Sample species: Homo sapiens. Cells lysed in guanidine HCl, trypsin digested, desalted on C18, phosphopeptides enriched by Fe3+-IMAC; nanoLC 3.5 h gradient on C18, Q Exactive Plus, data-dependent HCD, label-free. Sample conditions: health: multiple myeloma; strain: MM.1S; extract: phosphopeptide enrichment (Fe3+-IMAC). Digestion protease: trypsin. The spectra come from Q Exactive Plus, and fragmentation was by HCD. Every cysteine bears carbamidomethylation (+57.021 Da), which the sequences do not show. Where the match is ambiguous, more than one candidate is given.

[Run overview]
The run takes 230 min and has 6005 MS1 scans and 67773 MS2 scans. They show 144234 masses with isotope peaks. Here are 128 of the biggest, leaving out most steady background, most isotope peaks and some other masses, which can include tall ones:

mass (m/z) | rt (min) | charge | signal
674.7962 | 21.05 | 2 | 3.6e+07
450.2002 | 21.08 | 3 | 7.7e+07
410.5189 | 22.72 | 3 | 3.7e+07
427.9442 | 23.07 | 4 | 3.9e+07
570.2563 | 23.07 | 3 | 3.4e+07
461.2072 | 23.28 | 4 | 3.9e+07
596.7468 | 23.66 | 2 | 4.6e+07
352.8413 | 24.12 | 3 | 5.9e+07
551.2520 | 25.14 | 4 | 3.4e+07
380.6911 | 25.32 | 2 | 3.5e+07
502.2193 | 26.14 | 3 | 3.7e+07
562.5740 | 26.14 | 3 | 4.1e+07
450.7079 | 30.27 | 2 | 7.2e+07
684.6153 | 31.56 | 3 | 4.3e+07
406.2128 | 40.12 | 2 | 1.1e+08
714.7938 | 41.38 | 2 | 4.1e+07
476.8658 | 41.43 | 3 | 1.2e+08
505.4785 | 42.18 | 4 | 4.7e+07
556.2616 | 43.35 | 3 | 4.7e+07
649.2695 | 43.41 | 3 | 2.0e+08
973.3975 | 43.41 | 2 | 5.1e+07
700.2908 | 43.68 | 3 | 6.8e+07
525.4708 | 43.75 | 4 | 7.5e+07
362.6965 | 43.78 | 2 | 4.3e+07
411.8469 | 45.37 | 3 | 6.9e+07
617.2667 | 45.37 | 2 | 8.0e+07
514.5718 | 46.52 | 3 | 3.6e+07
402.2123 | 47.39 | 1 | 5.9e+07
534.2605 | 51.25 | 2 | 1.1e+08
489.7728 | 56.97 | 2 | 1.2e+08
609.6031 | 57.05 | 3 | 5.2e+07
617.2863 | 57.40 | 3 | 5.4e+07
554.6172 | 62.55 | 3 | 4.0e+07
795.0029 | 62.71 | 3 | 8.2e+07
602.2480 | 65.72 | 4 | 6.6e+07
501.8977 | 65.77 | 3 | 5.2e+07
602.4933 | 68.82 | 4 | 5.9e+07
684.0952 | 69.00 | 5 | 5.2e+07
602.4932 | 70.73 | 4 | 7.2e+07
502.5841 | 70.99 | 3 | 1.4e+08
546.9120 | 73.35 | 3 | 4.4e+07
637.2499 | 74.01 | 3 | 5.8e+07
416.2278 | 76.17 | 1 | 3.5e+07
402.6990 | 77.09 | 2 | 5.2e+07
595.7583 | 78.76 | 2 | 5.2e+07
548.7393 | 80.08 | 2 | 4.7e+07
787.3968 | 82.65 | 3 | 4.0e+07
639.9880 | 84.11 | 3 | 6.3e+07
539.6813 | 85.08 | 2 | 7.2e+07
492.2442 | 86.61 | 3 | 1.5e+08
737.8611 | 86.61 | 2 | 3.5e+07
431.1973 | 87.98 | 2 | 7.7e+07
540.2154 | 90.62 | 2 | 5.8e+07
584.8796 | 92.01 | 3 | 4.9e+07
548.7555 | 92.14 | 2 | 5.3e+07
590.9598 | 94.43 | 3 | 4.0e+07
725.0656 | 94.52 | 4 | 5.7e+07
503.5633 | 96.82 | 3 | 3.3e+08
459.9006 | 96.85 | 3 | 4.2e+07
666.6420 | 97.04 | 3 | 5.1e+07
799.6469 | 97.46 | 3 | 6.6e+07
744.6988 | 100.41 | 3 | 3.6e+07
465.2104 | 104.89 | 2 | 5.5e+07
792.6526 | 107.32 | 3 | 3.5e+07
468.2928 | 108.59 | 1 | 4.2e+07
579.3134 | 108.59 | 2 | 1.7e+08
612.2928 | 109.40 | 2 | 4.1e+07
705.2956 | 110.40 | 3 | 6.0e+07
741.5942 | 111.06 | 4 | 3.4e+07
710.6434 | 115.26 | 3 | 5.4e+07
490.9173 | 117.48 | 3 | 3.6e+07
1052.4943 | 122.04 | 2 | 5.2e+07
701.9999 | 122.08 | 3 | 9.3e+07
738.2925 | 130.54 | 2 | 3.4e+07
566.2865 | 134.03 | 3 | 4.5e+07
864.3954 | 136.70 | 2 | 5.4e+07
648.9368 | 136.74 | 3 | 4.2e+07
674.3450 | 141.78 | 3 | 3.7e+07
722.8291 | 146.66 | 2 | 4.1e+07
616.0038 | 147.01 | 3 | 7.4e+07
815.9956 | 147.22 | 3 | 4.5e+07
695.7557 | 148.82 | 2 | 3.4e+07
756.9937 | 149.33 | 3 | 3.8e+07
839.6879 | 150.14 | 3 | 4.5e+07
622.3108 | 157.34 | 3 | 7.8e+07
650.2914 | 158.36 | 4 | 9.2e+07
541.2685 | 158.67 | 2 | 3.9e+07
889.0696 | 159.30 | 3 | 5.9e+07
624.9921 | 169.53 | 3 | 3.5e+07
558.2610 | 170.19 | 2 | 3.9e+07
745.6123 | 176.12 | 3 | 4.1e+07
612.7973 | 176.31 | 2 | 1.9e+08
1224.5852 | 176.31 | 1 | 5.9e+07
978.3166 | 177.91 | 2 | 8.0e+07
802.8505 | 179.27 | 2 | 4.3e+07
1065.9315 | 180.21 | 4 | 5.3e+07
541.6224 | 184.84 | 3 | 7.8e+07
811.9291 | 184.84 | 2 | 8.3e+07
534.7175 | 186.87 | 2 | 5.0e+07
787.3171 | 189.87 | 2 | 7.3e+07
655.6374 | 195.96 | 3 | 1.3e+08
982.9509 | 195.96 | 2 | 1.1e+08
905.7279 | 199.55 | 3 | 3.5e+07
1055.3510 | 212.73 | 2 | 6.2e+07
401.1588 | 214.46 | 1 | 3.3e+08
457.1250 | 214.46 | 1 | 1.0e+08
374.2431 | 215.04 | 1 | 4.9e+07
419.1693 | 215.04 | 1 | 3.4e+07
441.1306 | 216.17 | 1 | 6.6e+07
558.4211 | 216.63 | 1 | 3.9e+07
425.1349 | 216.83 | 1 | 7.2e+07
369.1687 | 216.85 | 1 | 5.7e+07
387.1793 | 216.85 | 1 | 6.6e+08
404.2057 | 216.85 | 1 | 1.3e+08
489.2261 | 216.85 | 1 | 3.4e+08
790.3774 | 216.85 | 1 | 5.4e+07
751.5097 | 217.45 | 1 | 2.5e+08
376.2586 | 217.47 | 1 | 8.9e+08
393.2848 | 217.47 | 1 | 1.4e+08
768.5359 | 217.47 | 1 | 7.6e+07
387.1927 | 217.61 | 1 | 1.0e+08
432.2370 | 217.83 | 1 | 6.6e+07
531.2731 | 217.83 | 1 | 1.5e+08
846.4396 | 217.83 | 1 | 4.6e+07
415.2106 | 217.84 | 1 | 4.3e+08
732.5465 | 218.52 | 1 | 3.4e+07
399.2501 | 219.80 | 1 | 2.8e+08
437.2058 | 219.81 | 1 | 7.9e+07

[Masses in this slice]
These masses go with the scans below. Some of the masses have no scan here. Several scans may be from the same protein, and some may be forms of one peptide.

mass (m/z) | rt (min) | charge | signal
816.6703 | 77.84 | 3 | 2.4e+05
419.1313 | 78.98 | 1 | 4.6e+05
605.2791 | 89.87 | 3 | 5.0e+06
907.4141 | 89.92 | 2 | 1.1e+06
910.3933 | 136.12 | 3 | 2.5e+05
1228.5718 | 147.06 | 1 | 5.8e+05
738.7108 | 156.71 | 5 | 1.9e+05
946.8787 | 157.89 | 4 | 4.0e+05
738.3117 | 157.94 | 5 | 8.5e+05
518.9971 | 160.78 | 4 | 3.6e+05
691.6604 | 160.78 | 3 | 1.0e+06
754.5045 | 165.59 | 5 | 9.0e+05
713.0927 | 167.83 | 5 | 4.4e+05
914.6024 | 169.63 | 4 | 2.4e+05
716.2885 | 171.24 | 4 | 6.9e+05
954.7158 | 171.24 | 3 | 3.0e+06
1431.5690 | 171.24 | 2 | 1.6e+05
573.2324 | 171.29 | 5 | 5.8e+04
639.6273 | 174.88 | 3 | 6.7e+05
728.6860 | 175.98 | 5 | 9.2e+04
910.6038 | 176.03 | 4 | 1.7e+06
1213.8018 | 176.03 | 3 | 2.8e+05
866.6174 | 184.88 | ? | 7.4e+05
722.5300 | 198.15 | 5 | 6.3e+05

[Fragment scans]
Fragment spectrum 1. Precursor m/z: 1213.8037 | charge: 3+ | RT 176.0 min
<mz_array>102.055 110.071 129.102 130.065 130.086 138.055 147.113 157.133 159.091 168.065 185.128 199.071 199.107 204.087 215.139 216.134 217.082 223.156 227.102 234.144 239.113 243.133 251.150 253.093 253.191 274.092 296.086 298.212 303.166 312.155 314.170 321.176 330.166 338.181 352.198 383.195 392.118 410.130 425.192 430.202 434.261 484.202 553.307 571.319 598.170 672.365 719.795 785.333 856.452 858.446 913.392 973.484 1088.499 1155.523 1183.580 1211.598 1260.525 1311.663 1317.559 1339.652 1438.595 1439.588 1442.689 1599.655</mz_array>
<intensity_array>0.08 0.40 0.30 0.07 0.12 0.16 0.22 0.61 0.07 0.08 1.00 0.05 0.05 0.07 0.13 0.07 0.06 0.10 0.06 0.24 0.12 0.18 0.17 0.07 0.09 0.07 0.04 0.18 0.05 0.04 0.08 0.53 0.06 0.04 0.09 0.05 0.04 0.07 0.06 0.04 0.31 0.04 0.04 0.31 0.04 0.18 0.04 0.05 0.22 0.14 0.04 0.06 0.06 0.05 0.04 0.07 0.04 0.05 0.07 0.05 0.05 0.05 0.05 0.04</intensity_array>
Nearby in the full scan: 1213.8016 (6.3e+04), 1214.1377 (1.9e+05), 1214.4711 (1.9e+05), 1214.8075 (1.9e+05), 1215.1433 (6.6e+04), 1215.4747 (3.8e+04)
Top candidate: IALESEGRPEEQMES[Phospho]DNCS[Phospho]GGDDDWTHLSSK (confident)
Annotated peaks:
102.055  Imm-E
110.071  Imm-H
129.102  y1-H2O
130.086  y1-NH3
147.113  y1
157.133  a2
159.091  Imm-W
185.128  b2
199.071  internal-ES-H2O
199.107  internal-PE-CO
215.139  internal-LE-CO
216.134  y2-H2O
217.082  internal-ES
223.156  internal-HL-CO
227.102  internal-PE
234.144  y2
239.113  internal-TH
243.133  internal-LE
251.150  internal-HL
298.212  b3
303.166  y3-H2O
312.155  internal-LES-H2O
314.170  internal-ALE
321.176  y3
330.166  internal-LES
338.181  internal-HLS
352.198  internal-THL
425.192  internal-WTH
430.202  internal-SEGR
434.261  y4
484.202  internal-PEEQ
553.307  y5-H2O
571.319  y5
672.365  y6
856.452  b8
858.446  y7
1088.499  y9
1211.598  b11
1317.559  y12
1339.652  b12

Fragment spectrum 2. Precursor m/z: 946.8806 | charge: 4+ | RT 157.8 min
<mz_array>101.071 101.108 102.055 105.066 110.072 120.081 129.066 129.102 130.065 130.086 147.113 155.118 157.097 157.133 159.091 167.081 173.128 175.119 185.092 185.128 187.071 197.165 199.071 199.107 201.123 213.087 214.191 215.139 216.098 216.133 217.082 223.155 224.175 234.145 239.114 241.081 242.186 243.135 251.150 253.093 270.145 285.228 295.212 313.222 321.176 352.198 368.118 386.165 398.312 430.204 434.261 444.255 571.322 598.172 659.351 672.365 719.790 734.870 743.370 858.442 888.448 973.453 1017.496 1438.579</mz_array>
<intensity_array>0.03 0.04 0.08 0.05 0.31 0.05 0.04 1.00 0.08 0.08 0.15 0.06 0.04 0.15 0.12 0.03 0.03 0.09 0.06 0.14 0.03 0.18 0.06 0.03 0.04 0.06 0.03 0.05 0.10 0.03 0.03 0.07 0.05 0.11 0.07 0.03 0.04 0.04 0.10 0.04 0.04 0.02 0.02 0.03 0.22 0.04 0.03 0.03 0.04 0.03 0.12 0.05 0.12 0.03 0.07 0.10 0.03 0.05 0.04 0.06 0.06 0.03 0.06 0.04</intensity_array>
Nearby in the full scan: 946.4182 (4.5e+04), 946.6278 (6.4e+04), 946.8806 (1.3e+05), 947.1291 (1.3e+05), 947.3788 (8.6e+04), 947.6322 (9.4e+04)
Top candidate: KIALES[Phospho]EGRPEEQM[Oxidation]ES[Phospho]DNCSGGDDDWTHLSSK with an M+1 precursor (unlikely); or KIALES[Phospho]EGRPEEQM[Oxidation]ESDNCS[Phospho]GGDDDWTHLSSK with an M+1 precursor (unlikely); or KIALESEGRPEEQM[Oxidation]ES[Phospho]DNCS[Phospho]GGDDDWTHLSSK with an M+1 precursor (unlikely)
Annotated peaks (best match):
101.071  Imm-Q
101.108  a1
102.055  Imm-E
110.072  Imm-H
129.102  y1-H2O
130.086  y1-NH3
147.113  y1
159.091  Imm-W
214.191  a2
216.133  y2-H2O
224.175  b2-H2O
234.145  y2
242.186  b2
285.228  a3
295.212  b3-H2O
313.222  b3
321.176  y3
352.198  internal-THL
434.261  y4
571.322  y5
672.365  y6
858.442  y7

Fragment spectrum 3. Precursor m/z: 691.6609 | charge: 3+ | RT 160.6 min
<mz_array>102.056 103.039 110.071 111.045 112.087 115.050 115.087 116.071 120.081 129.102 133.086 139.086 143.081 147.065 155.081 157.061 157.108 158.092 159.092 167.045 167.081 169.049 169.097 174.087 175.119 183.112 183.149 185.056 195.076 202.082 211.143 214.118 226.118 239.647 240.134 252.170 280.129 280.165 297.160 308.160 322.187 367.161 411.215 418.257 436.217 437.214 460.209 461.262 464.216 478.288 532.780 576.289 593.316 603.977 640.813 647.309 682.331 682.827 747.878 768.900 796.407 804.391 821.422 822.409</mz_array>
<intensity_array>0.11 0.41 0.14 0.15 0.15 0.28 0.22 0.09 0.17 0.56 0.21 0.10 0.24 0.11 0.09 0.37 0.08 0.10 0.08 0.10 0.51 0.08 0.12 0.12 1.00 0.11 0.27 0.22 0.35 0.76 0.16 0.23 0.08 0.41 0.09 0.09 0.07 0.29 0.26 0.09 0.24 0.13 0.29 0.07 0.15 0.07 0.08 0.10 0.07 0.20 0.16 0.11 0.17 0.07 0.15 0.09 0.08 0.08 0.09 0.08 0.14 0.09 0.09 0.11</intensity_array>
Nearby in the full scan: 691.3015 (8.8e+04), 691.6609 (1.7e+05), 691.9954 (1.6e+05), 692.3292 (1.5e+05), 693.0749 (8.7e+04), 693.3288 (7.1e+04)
Top candidate: SNIS[Phospho]PLTSEKDLDDFRR (confident)
Annotated peaks:
102.056  Imm-E
112.087  Imm-R-NH3
120.081  Imm-F
157.108  y1-H2O
158.092  y1-NH3
174.087  a2
175.119  y1
183.149  internal-PL-CO
185.056  b2-NH3
202.082  b2
211.143  internal-PL
239.647  y3²⁺
297.160  y4²⁺
411.215  y6²⁺
461.262  y3-NH3
478.288  y3
532.780  y8²⁺
576.289  y4-NH3
593.316  y4
640.813  y10²⁺
682.331  y11-H2O²⁺
682.827  y11-NH3²⁺
747.878  y12²⁺
796.407  y13²⁺
804.391  y6-NH3
821.422  y6

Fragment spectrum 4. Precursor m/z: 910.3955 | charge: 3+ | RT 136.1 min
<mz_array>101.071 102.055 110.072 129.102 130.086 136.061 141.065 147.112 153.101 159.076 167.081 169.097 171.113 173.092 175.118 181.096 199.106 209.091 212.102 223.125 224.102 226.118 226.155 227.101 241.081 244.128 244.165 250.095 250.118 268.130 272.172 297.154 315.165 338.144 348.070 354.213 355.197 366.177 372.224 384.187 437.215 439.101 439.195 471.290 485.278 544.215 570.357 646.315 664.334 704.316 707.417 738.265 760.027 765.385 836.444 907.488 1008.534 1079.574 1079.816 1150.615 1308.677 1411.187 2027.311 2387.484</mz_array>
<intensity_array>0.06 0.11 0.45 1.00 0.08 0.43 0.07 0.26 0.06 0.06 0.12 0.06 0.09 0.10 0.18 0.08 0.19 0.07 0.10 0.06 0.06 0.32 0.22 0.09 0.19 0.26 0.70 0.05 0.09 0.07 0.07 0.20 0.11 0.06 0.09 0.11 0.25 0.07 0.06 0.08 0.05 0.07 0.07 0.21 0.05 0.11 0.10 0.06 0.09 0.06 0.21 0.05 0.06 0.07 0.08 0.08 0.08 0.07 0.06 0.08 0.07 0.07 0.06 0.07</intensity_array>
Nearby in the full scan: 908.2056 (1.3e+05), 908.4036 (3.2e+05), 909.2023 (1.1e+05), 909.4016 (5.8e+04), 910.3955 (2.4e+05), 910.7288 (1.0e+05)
Top candidate: DKACS[Phospho]PTSGS[Phospho]PTAGTAATAEHVVQPK with an M+1 precursor (possible); or DKACS[Phospho]PTS[Phospho]GSPTAGTAATAEHVVQPK with an M+1 precursor (unlikely); or DKACSPTS[Phospho]GS[Phospho]PTAGTAATAEHVVQPK with an M+1 precursor (unlikely); or DKACS[Phospho]PT[Phospho]SGSPTAGTAATAEHVVQPK with an M+1 precursor (unlikely)
Annotated peaks (best match):
101.071  Imm-Q
102.055  Imm-E
110.072  Imm-H
129.102  y1-H2O
130.086  y1-NH3
141.065  internal-GT-H2O
147.112  y1
159.076  internal-GT
171.113  internal-PT-CO
173.092  internal-TA
181.096  internal-PT-H2O
199.106  internal-PT
226.118  b2-H2O
226.155  y2-H2O
227.101  b2-NH3
244.128  b2
244.165  y2
297.154  b3-H2O
315.165  b3
338.144  internal-AEH
354.213  y6²⁺
355.197  y3-NH3
366.177  internal-EHV
372.224  y3
437.215  internal-AEHV
471.290  y4
544.215  b5-H3PO4
570.357  y5
707.417  y6
836.444  y7
907.488  y8
1008.534  y9
1079.574  y10
1150.615  y11
1308.677  y13

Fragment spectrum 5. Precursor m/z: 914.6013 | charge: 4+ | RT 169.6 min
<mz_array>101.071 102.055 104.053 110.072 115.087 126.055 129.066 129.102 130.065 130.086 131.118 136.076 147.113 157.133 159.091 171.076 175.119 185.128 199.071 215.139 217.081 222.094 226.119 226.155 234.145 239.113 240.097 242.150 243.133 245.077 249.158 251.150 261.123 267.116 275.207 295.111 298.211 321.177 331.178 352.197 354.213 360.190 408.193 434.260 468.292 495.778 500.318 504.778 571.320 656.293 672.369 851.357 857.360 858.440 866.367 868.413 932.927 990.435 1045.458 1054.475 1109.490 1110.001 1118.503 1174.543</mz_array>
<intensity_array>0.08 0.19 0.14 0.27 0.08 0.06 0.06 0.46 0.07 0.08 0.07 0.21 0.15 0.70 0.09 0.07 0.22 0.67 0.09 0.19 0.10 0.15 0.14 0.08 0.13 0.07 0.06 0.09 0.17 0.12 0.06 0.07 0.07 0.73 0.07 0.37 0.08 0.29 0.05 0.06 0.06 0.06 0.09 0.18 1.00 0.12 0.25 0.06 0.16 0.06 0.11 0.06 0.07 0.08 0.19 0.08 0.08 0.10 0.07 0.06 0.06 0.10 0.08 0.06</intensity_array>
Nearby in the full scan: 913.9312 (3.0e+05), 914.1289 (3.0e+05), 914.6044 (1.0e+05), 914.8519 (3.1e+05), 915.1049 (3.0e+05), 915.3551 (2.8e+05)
Top candidate: IALES[Phospho]EGRPEEQM[Oxidation]ESDNCS[Phospho]GGDDDWTHLSSK (possible); or IALES[Phospho]EGRPEEQM[Oxidation]ES[Phospho]DNCSGGDDDWTHLSSK (unlikely); or IALESEGRPEEQM[Oxidation]ES[Phospho]DNCS[Phospho]GGDDDWTHLSSK (unlikely)
Annotated peaks (best match):
101.071  Imm-Q
102.055  Imm-E
104.053  Imm-M
110.072  Imm-H
129.102  y1-H2O
130.086  y1-NH3
147.113  y1
157.133  a2
159.091  Imm-W
185.128  b2
234.145  y2
298.211  b3
321.177  y3
352.197  internal-THL
434.260  y4
571.320  y5
672.369  y6
858.440  y7

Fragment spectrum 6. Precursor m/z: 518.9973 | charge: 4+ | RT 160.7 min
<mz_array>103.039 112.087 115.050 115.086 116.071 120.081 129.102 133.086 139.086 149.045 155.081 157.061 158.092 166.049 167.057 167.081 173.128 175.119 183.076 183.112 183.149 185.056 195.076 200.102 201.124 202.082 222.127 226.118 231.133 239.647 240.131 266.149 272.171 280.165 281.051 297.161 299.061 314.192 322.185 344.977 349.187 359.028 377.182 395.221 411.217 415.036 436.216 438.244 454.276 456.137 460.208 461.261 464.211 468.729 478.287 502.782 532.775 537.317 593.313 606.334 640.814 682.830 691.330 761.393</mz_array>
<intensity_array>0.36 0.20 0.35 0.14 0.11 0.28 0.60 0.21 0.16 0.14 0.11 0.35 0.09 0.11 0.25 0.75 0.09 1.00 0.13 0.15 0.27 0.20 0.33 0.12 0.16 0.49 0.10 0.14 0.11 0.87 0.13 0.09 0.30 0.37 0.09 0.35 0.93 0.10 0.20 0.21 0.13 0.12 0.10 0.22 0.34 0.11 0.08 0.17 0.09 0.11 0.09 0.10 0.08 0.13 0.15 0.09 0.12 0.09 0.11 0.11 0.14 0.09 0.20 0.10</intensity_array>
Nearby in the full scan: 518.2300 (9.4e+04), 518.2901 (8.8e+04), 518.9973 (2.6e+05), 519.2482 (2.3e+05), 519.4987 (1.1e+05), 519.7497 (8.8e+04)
The same neutral mass as scan 3, at another charge and at about the same time. Recurring here: that scan's y1, y3, y3²⁺, y4, y4²⁺, y6²⁺, y8²⁺ and y10²⁺.
Top candidate: SNIS[Phospho]PLTSEKDLDDFRR (confident)
Annotated peaks:
112.087  Imm-R-NH3
120.081  Imm-F
158.092  y1-NH3
175.119  y1
185.056  b2-NH3
202.082  b2
231.133  y3-NH3²⁺
239.647  y3²⁺
297.161  y4²⁺
314.192  y2-NH3
411.217  y6²⁺
461.261  y3-NH3
468.729  y7²⁺
478.287  y3
532.775  y8²⁺
593.313  y4
640.814  y10²⁺
682.830  y11-NH3²⁺
691.330  y11²⁺

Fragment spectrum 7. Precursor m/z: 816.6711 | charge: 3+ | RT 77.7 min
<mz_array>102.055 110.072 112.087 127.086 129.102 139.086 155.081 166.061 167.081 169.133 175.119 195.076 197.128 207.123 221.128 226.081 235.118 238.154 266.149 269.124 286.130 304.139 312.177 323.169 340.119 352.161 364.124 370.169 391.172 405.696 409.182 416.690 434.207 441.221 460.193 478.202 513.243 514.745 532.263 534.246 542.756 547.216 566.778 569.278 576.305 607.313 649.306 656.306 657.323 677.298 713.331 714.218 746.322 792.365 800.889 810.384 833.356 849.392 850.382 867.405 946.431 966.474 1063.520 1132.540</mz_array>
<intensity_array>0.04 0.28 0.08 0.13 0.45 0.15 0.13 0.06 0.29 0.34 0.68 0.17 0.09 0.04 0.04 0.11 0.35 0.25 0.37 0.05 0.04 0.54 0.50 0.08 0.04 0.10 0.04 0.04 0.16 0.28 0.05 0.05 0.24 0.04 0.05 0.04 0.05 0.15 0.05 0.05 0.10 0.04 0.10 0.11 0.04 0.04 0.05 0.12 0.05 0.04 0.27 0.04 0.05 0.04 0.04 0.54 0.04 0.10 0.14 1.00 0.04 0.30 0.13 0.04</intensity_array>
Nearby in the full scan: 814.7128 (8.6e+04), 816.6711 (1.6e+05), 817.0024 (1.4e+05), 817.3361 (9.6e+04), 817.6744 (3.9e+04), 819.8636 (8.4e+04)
Top candidate: SSS[Phospho]PHSSPGNTVS[Phospho]PVGPGSQEHR (possible); or SSSPHSS[Phospho]PGNTVS[Phospho]PVGPGSQEHR (unlikely); or SS[Phospho]SPHSSPGNTVS[Phospho]PVGPGSQEHR (unlikely); or SSSPHS[Phospho]SPGNTVS[Phospho]PVGPGSQEHR (unlikely)
Annotated peaks (best match):
102.055  Imm-E
110.072  Imm-H
112.087  Imm-R-NH3
127.086  internal-PG-CO
155.081  internal-PG
169.133  internal-PV-CO
175.119  y1
197.128  internal-PV
207.123  internal-PH-CO
235.118  internal-PH
269.124  internal-PGN
312.177  y2
364.124  internal-VS[Phospho]P
370.169  internal-PGNT
405.696  y7²⁺
409.182  internal-PHSS
434.207  y8²⁺
441.221  y3
478.202  b5-H3PO4
532.263  y10²⁺
566.778  y11-H3PO4²⁺
569.278  y4
656.306  y5
713.331  y6
800.889  y16-H3PO4²⁺
810.384  y7
849.392  y8-H2O
850.382  y8-NH3
867.405  y8
966.474  y9
1063.520  y10
1132.540  y11-H3PO4

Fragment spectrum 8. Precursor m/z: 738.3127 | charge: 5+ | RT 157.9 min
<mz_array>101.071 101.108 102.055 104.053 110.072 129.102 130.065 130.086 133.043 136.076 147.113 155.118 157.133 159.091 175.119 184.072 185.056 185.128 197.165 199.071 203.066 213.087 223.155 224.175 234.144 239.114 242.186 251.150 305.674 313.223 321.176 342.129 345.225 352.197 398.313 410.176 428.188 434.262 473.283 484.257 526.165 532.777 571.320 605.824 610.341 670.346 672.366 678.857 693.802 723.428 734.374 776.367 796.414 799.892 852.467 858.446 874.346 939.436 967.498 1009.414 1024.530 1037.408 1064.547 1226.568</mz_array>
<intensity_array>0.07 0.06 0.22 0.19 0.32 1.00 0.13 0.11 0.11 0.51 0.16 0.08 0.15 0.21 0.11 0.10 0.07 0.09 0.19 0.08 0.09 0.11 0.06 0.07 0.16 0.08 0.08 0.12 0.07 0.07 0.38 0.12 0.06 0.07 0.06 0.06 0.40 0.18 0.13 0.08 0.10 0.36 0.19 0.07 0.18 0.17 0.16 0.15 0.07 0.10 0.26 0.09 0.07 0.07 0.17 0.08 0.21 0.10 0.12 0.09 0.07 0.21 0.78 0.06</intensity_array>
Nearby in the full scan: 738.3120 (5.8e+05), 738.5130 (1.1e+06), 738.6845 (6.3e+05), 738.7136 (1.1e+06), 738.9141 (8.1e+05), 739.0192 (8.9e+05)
Against scan 1, the neutral mass is about 48.14 Da heavier. The peaks in common include that scan's y1, y2, y3, y4, y5, y6 and y7.
Top candidate: KIALESEGRPEEQMESDNCS[Phospho]GGDDDWTHLSSK (likely); or KIALESEGRPEEQMES[Phospho]DNCSGGDDDWTHLSSK (unlikely)
Annotated peaks (best match):
101.071  Imm-Q
101.108  a1
102.055  Imm-E
104.053  Imm-M
110.072  Imm-H
129.102  y1-H2O
130.086  y1-NH3
133.043  Imm-C(cam)
147.113  y1
159.091  Imm-W
224.175  b2-H2O
234.144  y2
242.186  b2
313.223  b3
321.176  y3
352.197  internal-THL
434.262  y4
571.320  y5
605.824  b11²⁺
670.346  b12²⁺
672.366  y6
693.802  y13-H3PO4²⁺
734.374  b13²⁺
799.892  b14²⁺
858.446  y7

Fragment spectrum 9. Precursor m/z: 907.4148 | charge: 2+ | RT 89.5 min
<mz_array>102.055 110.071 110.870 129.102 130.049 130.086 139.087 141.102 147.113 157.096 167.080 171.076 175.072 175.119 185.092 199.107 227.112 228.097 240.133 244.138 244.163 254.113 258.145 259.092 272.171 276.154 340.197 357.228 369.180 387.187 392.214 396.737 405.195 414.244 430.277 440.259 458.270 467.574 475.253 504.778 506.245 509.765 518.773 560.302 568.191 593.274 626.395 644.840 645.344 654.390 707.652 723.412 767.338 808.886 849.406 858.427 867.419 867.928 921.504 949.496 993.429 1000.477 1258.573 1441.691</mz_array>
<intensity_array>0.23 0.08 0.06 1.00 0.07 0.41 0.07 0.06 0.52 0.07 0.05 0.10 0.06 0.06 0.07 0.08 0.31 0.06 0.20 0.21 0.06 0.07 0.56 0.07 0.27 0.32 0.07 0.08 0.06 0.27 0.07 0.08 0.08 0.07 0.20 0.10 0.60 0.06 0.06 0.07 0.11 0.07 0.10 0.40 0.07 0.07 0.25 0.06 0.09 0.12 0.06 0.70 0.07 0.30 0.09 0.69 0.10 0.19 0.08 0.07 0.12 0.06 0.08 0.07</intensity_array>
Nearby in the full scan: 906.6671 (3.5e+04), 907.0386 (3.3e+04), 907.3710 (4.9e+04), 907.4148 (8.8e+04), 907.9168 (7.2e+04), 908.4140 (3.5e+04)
Top candidate: SRLTPVS[Phospho]PESSSTEEK (confident)
Annotated peaks:
102.055  Imm-E
129.102  y1-H2O
130.086  y1-NH3
147.113  y1
175.072  internal-SS
199.107  internal-TP
227.112  b2-NH3
244.138  b2
258.145  y2-H2O
259.092  internal-EE
276.154  y2
340.197  b3-NH3
387.187  y3-H2O
405.195  y3
430.277  a4
440.259  b4-H2O
458.270  b4
475.253  b9-H3PO4²⁺
506.245  y4
518.773  b10-H3PO4²⁺
593.274  y5
626.395  a6
654.390  b6
723.412  b7-H3PO4
767.338  y7
858.427  precursor-H3PO4²⁺
993.429  y9
1258.573  y12-H3PO4

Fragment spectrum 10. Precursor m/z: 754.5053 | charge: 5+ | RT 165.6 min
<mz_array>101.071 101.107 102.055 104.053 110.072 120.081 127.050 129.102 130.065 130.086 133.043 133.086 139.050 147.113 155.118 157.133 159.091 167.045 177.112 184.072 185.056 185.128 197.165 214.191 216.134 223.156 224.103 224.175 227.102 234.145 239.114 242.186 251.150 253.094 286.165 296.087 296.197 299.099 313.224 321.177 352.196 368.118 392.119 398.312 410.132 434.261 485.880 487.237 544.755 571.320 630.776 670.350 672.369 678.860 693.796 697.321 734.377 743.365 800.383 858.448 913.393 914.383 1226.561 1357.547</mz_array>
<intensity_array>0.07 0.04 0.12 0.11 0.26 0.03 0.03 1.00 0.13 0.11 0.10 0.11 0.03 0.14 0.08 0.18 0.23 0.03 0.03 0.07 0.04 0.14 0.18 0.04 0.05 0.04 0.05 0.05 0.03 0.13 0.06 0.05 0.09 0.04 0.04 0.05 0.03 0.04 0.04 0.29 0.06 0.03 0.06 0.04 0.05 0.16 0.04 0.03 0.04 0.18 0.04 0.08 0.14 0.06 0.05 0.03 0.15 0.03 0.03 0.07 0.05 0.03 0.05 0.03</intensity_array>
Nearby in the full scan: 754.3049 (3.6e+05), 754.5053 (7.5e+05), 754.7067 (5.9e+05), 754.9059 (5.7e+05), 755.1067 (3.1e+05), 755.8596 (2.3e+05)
Top candidate: KIALESEGRPEEQMES[Phospho]DNCS[Phospho]GGDDDWTHLSSK with an M+1 precursor (probable)
Annotated peaks:
101.071  Imm-Q
101.107  a1
102.055  Imm-E
104.053  Imm-M
110.072  Imm-H
129.102  y1-H2O
130.086  y1-NH3
133.043  Imm-C(cam)
147.113  y1
157.133  internal-IA-CO
159.091  Imm-W
185.128  internal-IA
214.191  a2
216.134  y2-H2O
223.156  internal-HL-CO
224.175  b2-H2O
227.102  internal-PE
234.145  y2
239.114  internal-TH
242.186  b2
251.150  internal-HL
286.165  y5²⁺
296.197  b3-NH3
313.224  b3
321.177  y3
352.196  internal-THL
434.261  y4
487.237  y8²⁺
544.755  y9²⁺
571.320  y5
630.776  y11²⁺
670.350  b12²⁺
672.369  y6
693.796  y13-H3PO4²⁺
734.377  b13²⁺
858.448  y7

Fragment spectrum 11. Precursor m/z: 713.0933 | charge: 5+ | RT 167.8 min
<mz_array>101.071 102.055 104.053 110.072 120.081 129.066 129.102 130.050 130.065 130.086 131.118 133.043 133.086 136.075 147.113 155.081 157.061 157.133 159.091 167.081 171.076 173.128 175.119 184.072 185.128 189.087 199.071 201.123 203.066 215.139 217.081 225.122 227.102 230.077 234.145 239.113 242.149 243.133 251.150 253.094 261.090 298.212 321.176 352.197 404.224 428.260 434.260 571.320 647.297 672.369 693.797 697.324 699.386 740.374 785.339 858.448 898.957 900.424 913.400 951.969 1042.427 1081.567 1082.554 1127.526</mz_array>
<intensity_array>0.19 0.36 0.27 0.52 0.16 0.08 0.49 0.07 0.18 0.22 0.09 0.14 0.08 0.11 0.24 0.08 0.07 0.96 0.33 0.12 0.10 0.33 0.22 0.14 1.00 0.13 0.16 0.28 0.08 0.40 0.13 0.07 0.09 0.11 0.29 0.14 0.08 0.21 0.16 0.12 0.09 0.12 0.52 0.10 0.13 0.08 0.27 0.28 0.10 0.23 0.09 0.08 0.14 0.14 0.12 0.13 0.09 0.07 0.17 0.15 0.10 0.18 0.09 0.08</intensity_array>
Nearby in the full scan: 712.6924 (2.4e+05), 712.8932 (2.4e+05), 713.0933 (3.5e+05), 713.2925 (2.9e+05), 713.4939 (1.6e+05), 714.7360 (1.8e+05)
Top candidate: IALESEGRPEEQMESDNCS[Phospho]GGDDDWTHLSSK with an M+2 precursor (likely); or IALESEGRPEEQMES[Phospho]DNCSGGDDDWTHLSSK with an M+2 precursor (unlikely)
Annotated peaks (best match):
101.071  Imm-Q
102.055  Imm-E
104.053  Imm-M
110.072  Imm-H
129.102  y1-H2O
130.086  y1-NH3
133.043  Imm-C(cam)
147.113  y1
157.133  a2
159.091  Imm-W
173.128  internal-LS-CO
185.128  b2
189.087  internal-ES-CO
199.071  internal-ES-H2O
201.123  internal-LS
203.066  internal-SD
215.139  internal-LE-CO
217.081  internal-ES
225.122  internal-LE-H2O
227.102  internal-PE
230.077  internal-DN
234.145  y2
239.113  internal-TH
243.133  internal-LE
251.150  internal-HL
261.090  internal-ME
298.212  b3
321.176  y3
352.197  internal-THL
434.260  y4
571.320  y5
672.369  y6
693.797  y13-H3PO4²⁺
858.448  y7
1082.554  b10

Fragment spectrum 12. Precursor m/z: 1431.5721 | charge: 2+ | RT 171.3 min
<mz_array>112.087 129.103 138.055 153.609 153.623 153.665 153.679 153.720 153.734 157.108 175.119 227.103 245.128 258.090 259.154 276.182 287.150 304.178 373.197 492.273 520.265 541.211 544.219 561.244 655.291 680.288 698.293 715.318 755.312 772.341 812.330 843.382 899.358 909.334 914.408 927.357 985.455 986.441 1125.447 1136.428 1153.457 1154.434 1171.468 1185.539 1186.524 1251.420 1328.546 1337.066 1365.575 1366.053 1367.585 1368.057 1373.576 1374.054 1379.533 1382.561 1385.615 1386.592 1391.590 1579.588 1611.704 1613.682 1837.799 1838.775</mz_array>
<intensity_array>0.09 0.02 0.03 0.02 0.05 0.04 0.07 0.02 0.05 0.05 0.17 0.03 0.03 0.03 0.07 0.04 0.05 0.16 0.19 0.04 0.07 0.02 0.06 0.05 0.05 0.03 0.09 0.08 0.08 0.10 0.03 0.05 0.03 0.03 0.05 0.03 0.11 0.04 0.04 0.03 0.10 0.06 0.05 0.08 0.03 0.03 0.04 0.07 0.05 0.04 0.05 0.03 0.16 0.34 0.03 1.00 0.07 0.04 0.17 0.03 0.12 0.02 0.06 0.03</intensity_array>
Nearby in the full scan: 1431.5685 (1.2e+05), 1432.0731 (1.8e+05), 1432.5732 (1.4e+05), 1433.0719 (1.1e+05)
Top candidate: RFS[Phospho]FCCSPEPEAEAEAAAGPGPCER (probable); or RFSFCCS[Phospho]PEPEAEAEAAAGPGPCER (unlikely)
Annotated peaks (best match):
112.087  Imm-R-NH3
157.108  y1-H2O
175.119  y1
227.103  internal-PE
258.090  internal-PC
276.182  a2
287.150  b2-NH3
304.178  b2
373.197  b3-H3PO4
520.265  b4-H3PO4
541.211  internal-PGPCE
544.219  y4-NH3
561.244  y4
680.288  b5-H3PO4
698.293  y6-NH3
715.318  y6
755.312  y7-NH3
772.341  y7
843.382  y8
914.408  y9
927.357  b7-H3PO4
985.455  y10
1153.457  b9-H3PO4
1185.539  y12
1251.420  b9
1367.585  y14-H2O
1379.533  b11-H3PO4
1382.561  precursor-H3PO4²⁺
1385.615  y14
1611.704  y16
1837.799  y18

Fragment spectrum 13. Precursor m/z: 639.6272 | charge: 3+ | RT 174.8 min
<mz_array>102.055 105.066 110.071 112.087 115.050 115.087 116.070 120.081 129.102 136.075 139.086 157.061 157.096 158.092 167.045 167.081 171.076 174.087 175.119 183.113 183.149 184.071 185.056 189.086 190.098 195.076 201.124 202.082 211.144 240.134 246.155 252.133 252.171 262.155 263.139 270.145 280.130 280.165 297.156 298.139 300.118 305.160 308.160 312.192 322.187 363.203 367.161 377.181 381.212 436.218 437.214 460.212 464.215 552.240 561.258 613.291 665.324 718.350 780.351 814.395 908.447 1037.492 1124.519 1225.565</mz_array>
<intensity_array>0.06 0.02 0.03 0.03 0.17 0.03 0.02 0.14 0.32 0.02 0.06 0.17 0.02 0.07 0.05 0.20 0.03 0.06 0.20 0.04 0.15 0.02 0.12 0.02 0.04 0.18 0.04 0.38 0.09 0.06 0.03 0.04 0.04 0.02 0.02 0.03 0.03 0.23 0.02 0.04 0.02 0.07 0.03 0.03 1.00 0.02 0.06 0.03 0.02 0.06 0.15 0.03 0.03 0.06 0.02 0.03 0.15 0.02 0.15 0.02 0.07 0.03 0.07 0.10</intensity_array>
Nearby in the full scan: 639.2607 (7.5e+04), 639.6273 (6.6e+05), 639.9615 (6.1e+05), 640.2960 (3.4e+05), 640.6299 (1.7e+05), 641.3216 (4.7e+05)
Relative to scan 6, this peptide measures about 156.10 Da lighter. The peaks in common include scan 6's b2 and y1. Shifted by that mass, divided by the ion's charge: that scan's y3 to 322.187 (y2 here), y4 to 437.214 (y3 here), y11²⁺ to 613.291 (y10²⁺ here).
Top candidate: SNIS[Phospho]PLTSEKDLDDFR (confident)
Annotated peaks:
102.055  Imm-E
112.087  Imm-R-NH3
120.081  Imm-F
158.092  y1-NH3
171.076  internal-TS-H2O
174.087  a2
175.119  y1
183.149  internal-PL-CO
184.071  b2-H2O
185.056  b2-NH3
189.086  internal-TS
202.082  b2
211.144  internal-PL
297.156  b3-H2O
298.139  b3-NH3
305.160  y2-NH3
312.192  internal-PLT
322.187  y2
437.214  y3
552.240  y4
613.291  y10²⁺
665.324  y5
718.350  y12²⁺
780.351  y6
908.447  y7
1037.492  y8
1124.519  y9
1225.565  y10

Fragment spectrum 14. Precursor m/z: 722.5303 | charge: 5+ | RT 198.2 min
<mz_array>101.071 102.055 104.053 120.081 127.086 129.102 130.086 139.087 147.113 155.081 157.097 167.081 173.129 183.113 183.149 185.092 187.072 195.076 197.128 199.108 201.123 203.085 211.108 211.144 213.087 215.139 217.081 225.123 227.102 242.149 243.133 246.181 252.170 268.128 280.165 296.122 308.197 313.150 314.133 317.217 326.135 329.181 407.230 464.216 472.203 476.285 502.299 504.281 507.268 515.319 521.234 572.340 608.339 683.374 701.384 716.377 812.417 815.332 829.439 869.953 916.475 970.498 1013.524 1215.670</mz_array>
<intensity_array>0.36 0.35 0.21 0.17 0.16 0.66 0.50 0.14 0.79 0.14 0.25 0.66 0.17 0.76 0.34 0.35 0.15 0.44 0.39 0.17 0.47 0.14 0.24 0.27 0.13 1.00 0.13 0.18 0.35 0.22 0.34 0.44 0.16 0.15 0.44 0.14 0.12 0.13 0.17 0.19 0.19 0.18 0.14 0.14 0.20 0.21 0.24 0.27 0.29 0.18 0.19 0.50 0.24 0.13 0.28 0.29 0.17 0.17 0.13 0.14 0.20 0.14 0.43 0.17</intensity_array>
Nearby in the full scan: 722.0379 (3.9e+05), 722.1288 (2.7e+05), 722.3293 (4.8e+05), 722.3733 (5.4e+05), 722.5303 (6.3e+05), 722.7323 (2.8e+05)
Top candidate: EVDPSTGELQS[Phospho]LQMPESEGPSSLDPSQEGPTGLK with an M+2 precursor (possible); or EVDPSTGELQSLQMPES[Phospho]EGPSSLDPSQEGPTGLK with an M+2 precursor (unlikely); or EVDPSTGELQSLQMPESEGPSS[Phospho]LDPSQEGPTGLK with an M+2 precursor (unlikely); or EVDPS[Phospho]TGELQSLQMPESEGPSSLDPSQEGPTGLK with an M+2 precursor (unlikely)
Annotated peaks (best match):
101.071  Imm-Q
102.055  a1
104.053  Imm-M
129.102  y1-H2O
130.086  y1-NH3
147.113  y1
201.123  a2
211.108  b2-H2O
296.122  internal-PES-H2O
313.150  internal-PSQ
314.133  internal-PES
317.217  y3
326.135  b3-H2O
472.203  internal-PSTGE
507.268  y10²⁺
515.319  y5
572.340  y6
683.374  y7-H2O
701.384  y7
812.417  y8-NH3
815.332  b8
829.439  y8
916.475  y9
1013.524  y10

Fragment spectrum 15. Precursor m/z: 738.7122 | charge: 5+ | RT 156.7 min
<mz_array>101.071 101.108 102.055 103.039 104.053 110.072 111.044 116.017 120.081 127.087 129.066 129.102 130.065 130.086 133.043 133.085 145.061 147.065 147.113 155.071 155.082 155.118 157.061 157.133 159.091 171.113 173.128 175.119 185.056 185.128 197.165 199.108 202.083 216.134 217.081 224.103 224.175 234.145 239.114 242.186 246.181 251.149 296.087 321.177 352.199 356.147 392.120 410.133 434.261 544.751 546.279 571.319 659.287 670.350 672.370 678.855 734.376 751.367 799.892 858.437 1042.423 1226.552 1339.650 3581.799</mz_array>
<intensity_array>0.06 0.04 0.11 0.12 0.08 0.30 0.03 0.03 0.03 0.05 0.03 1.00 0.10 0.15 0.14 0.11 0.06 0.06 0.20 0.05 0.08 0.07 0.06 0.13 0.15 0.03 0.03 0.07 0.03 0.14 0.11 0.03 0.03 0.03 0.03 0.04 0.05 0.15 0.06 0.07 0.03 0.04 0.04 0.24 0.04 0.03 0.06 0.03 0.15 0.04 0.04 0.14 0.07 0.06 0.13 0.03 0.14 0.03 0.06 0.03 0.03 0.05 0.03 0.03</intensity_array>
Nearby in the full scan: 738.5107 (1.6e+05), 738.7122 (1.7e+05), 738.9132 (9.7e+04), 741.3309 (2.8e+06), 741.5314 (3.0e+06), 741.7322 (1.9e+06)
Top candidate: KIALESEGRPEEQMESDNCS[Phospho]GGDDDWTHLSSK with an M+2 precursor (possible); or KIALESEGRPEEQMES[Phospho]DNCSGGDDDWTHLSSK with an M+2 precursor (possible)
Annotated peaks (best match):
101.071  Imm-Q
101.108  a1
102.055  Imm-E
104.053  Imm-M
110.072  Imm-H
129.102  y1-H2O
130.086  y1-NH3
133.043  Imm-C(cam)
147.113  y1
159.091  Imm-W
216.134  y2-H2O
224.175  b2-H2O
234.145  y2
242.186  b2
321.177  y3
352.199  internal-THL
356.147  internal-PEE
434.261  y4
544.751  y9²⁺
571.319  y5
659.287  y12²⁺
670.350  b12²⁺
672.370  y6
734.376  b13²⁺
799.892  b14²⁺
858.437  y7

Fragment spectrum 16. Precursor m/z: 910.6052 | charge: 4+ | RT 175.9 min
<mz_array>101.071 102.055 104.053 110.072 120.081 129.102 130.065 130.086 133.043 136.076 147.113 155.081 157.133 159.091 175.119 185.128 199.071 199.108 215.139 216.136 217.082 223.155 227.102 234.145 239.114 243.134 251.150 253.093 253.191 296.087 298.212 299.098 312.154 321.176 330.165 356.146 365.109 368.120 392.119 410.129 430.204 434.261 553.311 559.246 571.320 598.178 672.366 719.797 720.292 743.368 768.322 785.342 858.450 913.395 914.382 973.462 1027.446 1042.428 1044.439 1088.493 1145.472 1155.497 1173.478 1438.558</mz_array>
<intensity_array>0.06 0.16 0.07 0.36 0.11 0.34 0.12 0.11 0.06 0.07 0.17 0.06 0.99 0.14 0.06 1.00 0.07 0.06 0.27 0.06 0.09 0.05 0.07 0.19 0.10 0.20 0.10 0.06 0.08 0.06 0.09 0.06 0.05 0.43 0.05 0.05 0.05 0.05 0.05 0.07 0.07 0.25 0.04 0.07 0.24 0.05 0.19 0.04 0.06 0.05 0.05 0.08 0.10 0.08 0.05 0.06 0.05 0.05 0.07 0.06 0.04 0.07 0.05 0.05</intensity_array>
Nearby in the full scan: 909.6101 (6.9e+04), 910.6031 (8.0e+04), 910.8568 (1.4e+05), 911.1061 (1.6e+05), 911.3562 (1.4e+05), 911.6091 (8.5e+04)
Top candidate: IALES[Phospho]EGRPEEQMESDNCS[Phospho]GGDDDWTHLSSK (unlikely); or IALES[Phospho]EGRPEEQMES[Phospho]DNCSGGDDDWTHLSSK (unlikely); or IALESEGRPEEQMES[Phospho]DNCS[Phospho]GGDDDWTHLSSK (unlikely)
Annotated peaks (best match):
101.071  Imm-Q
102.055  Imm-E
104.053  Imm-M
110.072  Imm-H
129.102  y1-H2O
130.086  y1-NH3
133.043  Imm-C(cam)
147.113  y1
157.133  a2
159.091  Imm-W
185.128  b2
199.071  internal-ES-H2O
199.108  internal-PE-CO
215.139  internal-LE-CO
216.136  y2-H2O
217.082  internal-ES
223.155  internal-HL-CO
227.102  internal-PE
234.145  y2
239.114  internal-TH
243.134  internal-LE
251.150  internal-HL
298.212  b3
321.176  y3
356.146  internal-PEE
392.119  internal-LES[Phospho]-H2O
410.129  internal-LES[Phospho]
434.261  y4
553.311  y5-H2O
571.320  y5
672.366  y6
858.450  y7
1088.493  y9

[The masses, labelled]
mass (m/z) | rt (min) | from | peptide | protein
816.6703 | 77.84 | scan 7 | SSS[Phospho]PHSSPGNTVS[Phospho]PVGPGSQEHR (site uncertain) | PRDM1
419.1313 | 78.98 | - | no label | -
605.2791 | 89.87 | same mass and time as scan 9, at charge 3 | SRLTPVS[Phospho]PESSSTEEK | SQSTM1
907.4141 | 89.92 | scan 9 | SRLTPVS[Phospho]PESSSTEEK | SQSTM1
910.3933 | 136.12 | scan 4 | DKACS[Phospho]PTSGS[Phospho]PTAGTAATAEHVVQPK with an M+1 precursor (only a guess) | PRDM1, if the peptide is right
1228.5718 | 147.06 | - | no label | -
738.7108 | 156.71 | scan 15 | KIALESEGRPEEQMESDNCS[Phospho]GGDDDWTHLSSK with an M+2 precursor (site uncertain) | SQSTM1
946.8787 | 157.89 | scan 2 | KIALES[Phospho]EGRPEEQM[Oxidation]ES[Phospho]DNCSGGDDDWTHLSSK with an M+1 precursor (site uncertain) | SQSTM1
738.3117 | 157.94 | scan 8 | KIALESEGRPEEQMESDNCS[Phospho]GGDDDWTHLSSK (site uncertain) | SQSTM1
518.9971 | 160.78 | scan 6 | SNIS[Phospho]PLTSEKDLDDFRR | PRDM1
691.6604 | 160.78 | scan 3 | SNIS[Phospho]PLTSEKDLDDFRR | PRDM1
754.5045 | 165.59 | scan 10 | KIALESEGRPEEQMES[Phospho]DNCS[Phospho]GGDDDWTHLSSK with an M+1 precursor | SQSTM1
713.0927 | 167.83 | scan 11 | IALESEGRPEEQMESDNCS[Phospho]GGDDDWTHLSSK with an M+2 precursor (site uncertain) | SQSTM1
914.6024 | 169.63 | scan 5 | IALES[Phospho]EGRPEEQM[Oxidation]ESDNCS[Phospho]GGDDDWTHLSSK (site uncertain) | SQSTM1
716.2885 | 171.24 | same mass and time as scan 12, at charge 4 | RFS[Phospho]FCCSPEPEAEAEAAAGPGPCER (site uncertain) | SQSTM1
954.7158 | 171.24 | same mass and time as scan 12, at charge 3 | RFS[Phospho]FCCSPEPEAEAEAAAGPGPCER (site uncertain) | SQSTM1
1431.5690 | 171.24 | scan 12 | RFS[Phospho]FCCSPEPEAEAEAAAGPGPCER (site uncertain) | SQSTM1
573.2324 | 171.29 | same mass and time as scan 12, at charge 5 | RFS[Phospho]FCCSPEPEAEAEAAAGPGPCER (site uncertain) | SQSTM1
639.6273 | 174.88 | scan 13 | SNIS[Phospho]PLTSEKDLDDFR | PRDM1
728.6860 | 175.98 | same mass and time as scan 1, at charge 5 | IALESEGRPEEQMES[Phospho]DNCS[Phospho]GGDDDWTHLSSK | SQSTM1
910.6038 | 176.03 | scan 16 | IALES[Phospho]EGRPEEQMESDNCS[Phospho]GGDDDWTHLSSK (site uncertain) | SQSTM1
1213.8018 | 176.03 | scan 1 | IALESEGRPEEQMES[Phospho]DNCS[Phospho]GGDDDWTHLSSK | SQSTM1
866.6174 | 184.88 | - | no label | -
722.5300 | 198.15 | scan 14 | EVDPSTGELQS[Phospho]LQMPESEGPSSLDPSQEGPTGLK with an M+2 precursor (only a guess) | SQSTM1, if the peptide is right

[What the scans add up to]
- Scans 1, 2, 5, 8, 9, 10, 11, 12, 15 and 16: 4 peptides of Sequestosome-1 (SQSTM1, Q13501). These scans cover residues 22-46, 266-281 and 313-344 of its 440 residues. Scan 14 may belong here too.
- Scans 3, 6, 7 and 13: 3 peptides of PR domain zinc finger protein 1 (PRDM1, O75626). These scans cover residues 269-285 and 349-371 of its 825 residues. Scan 4 may belong here too.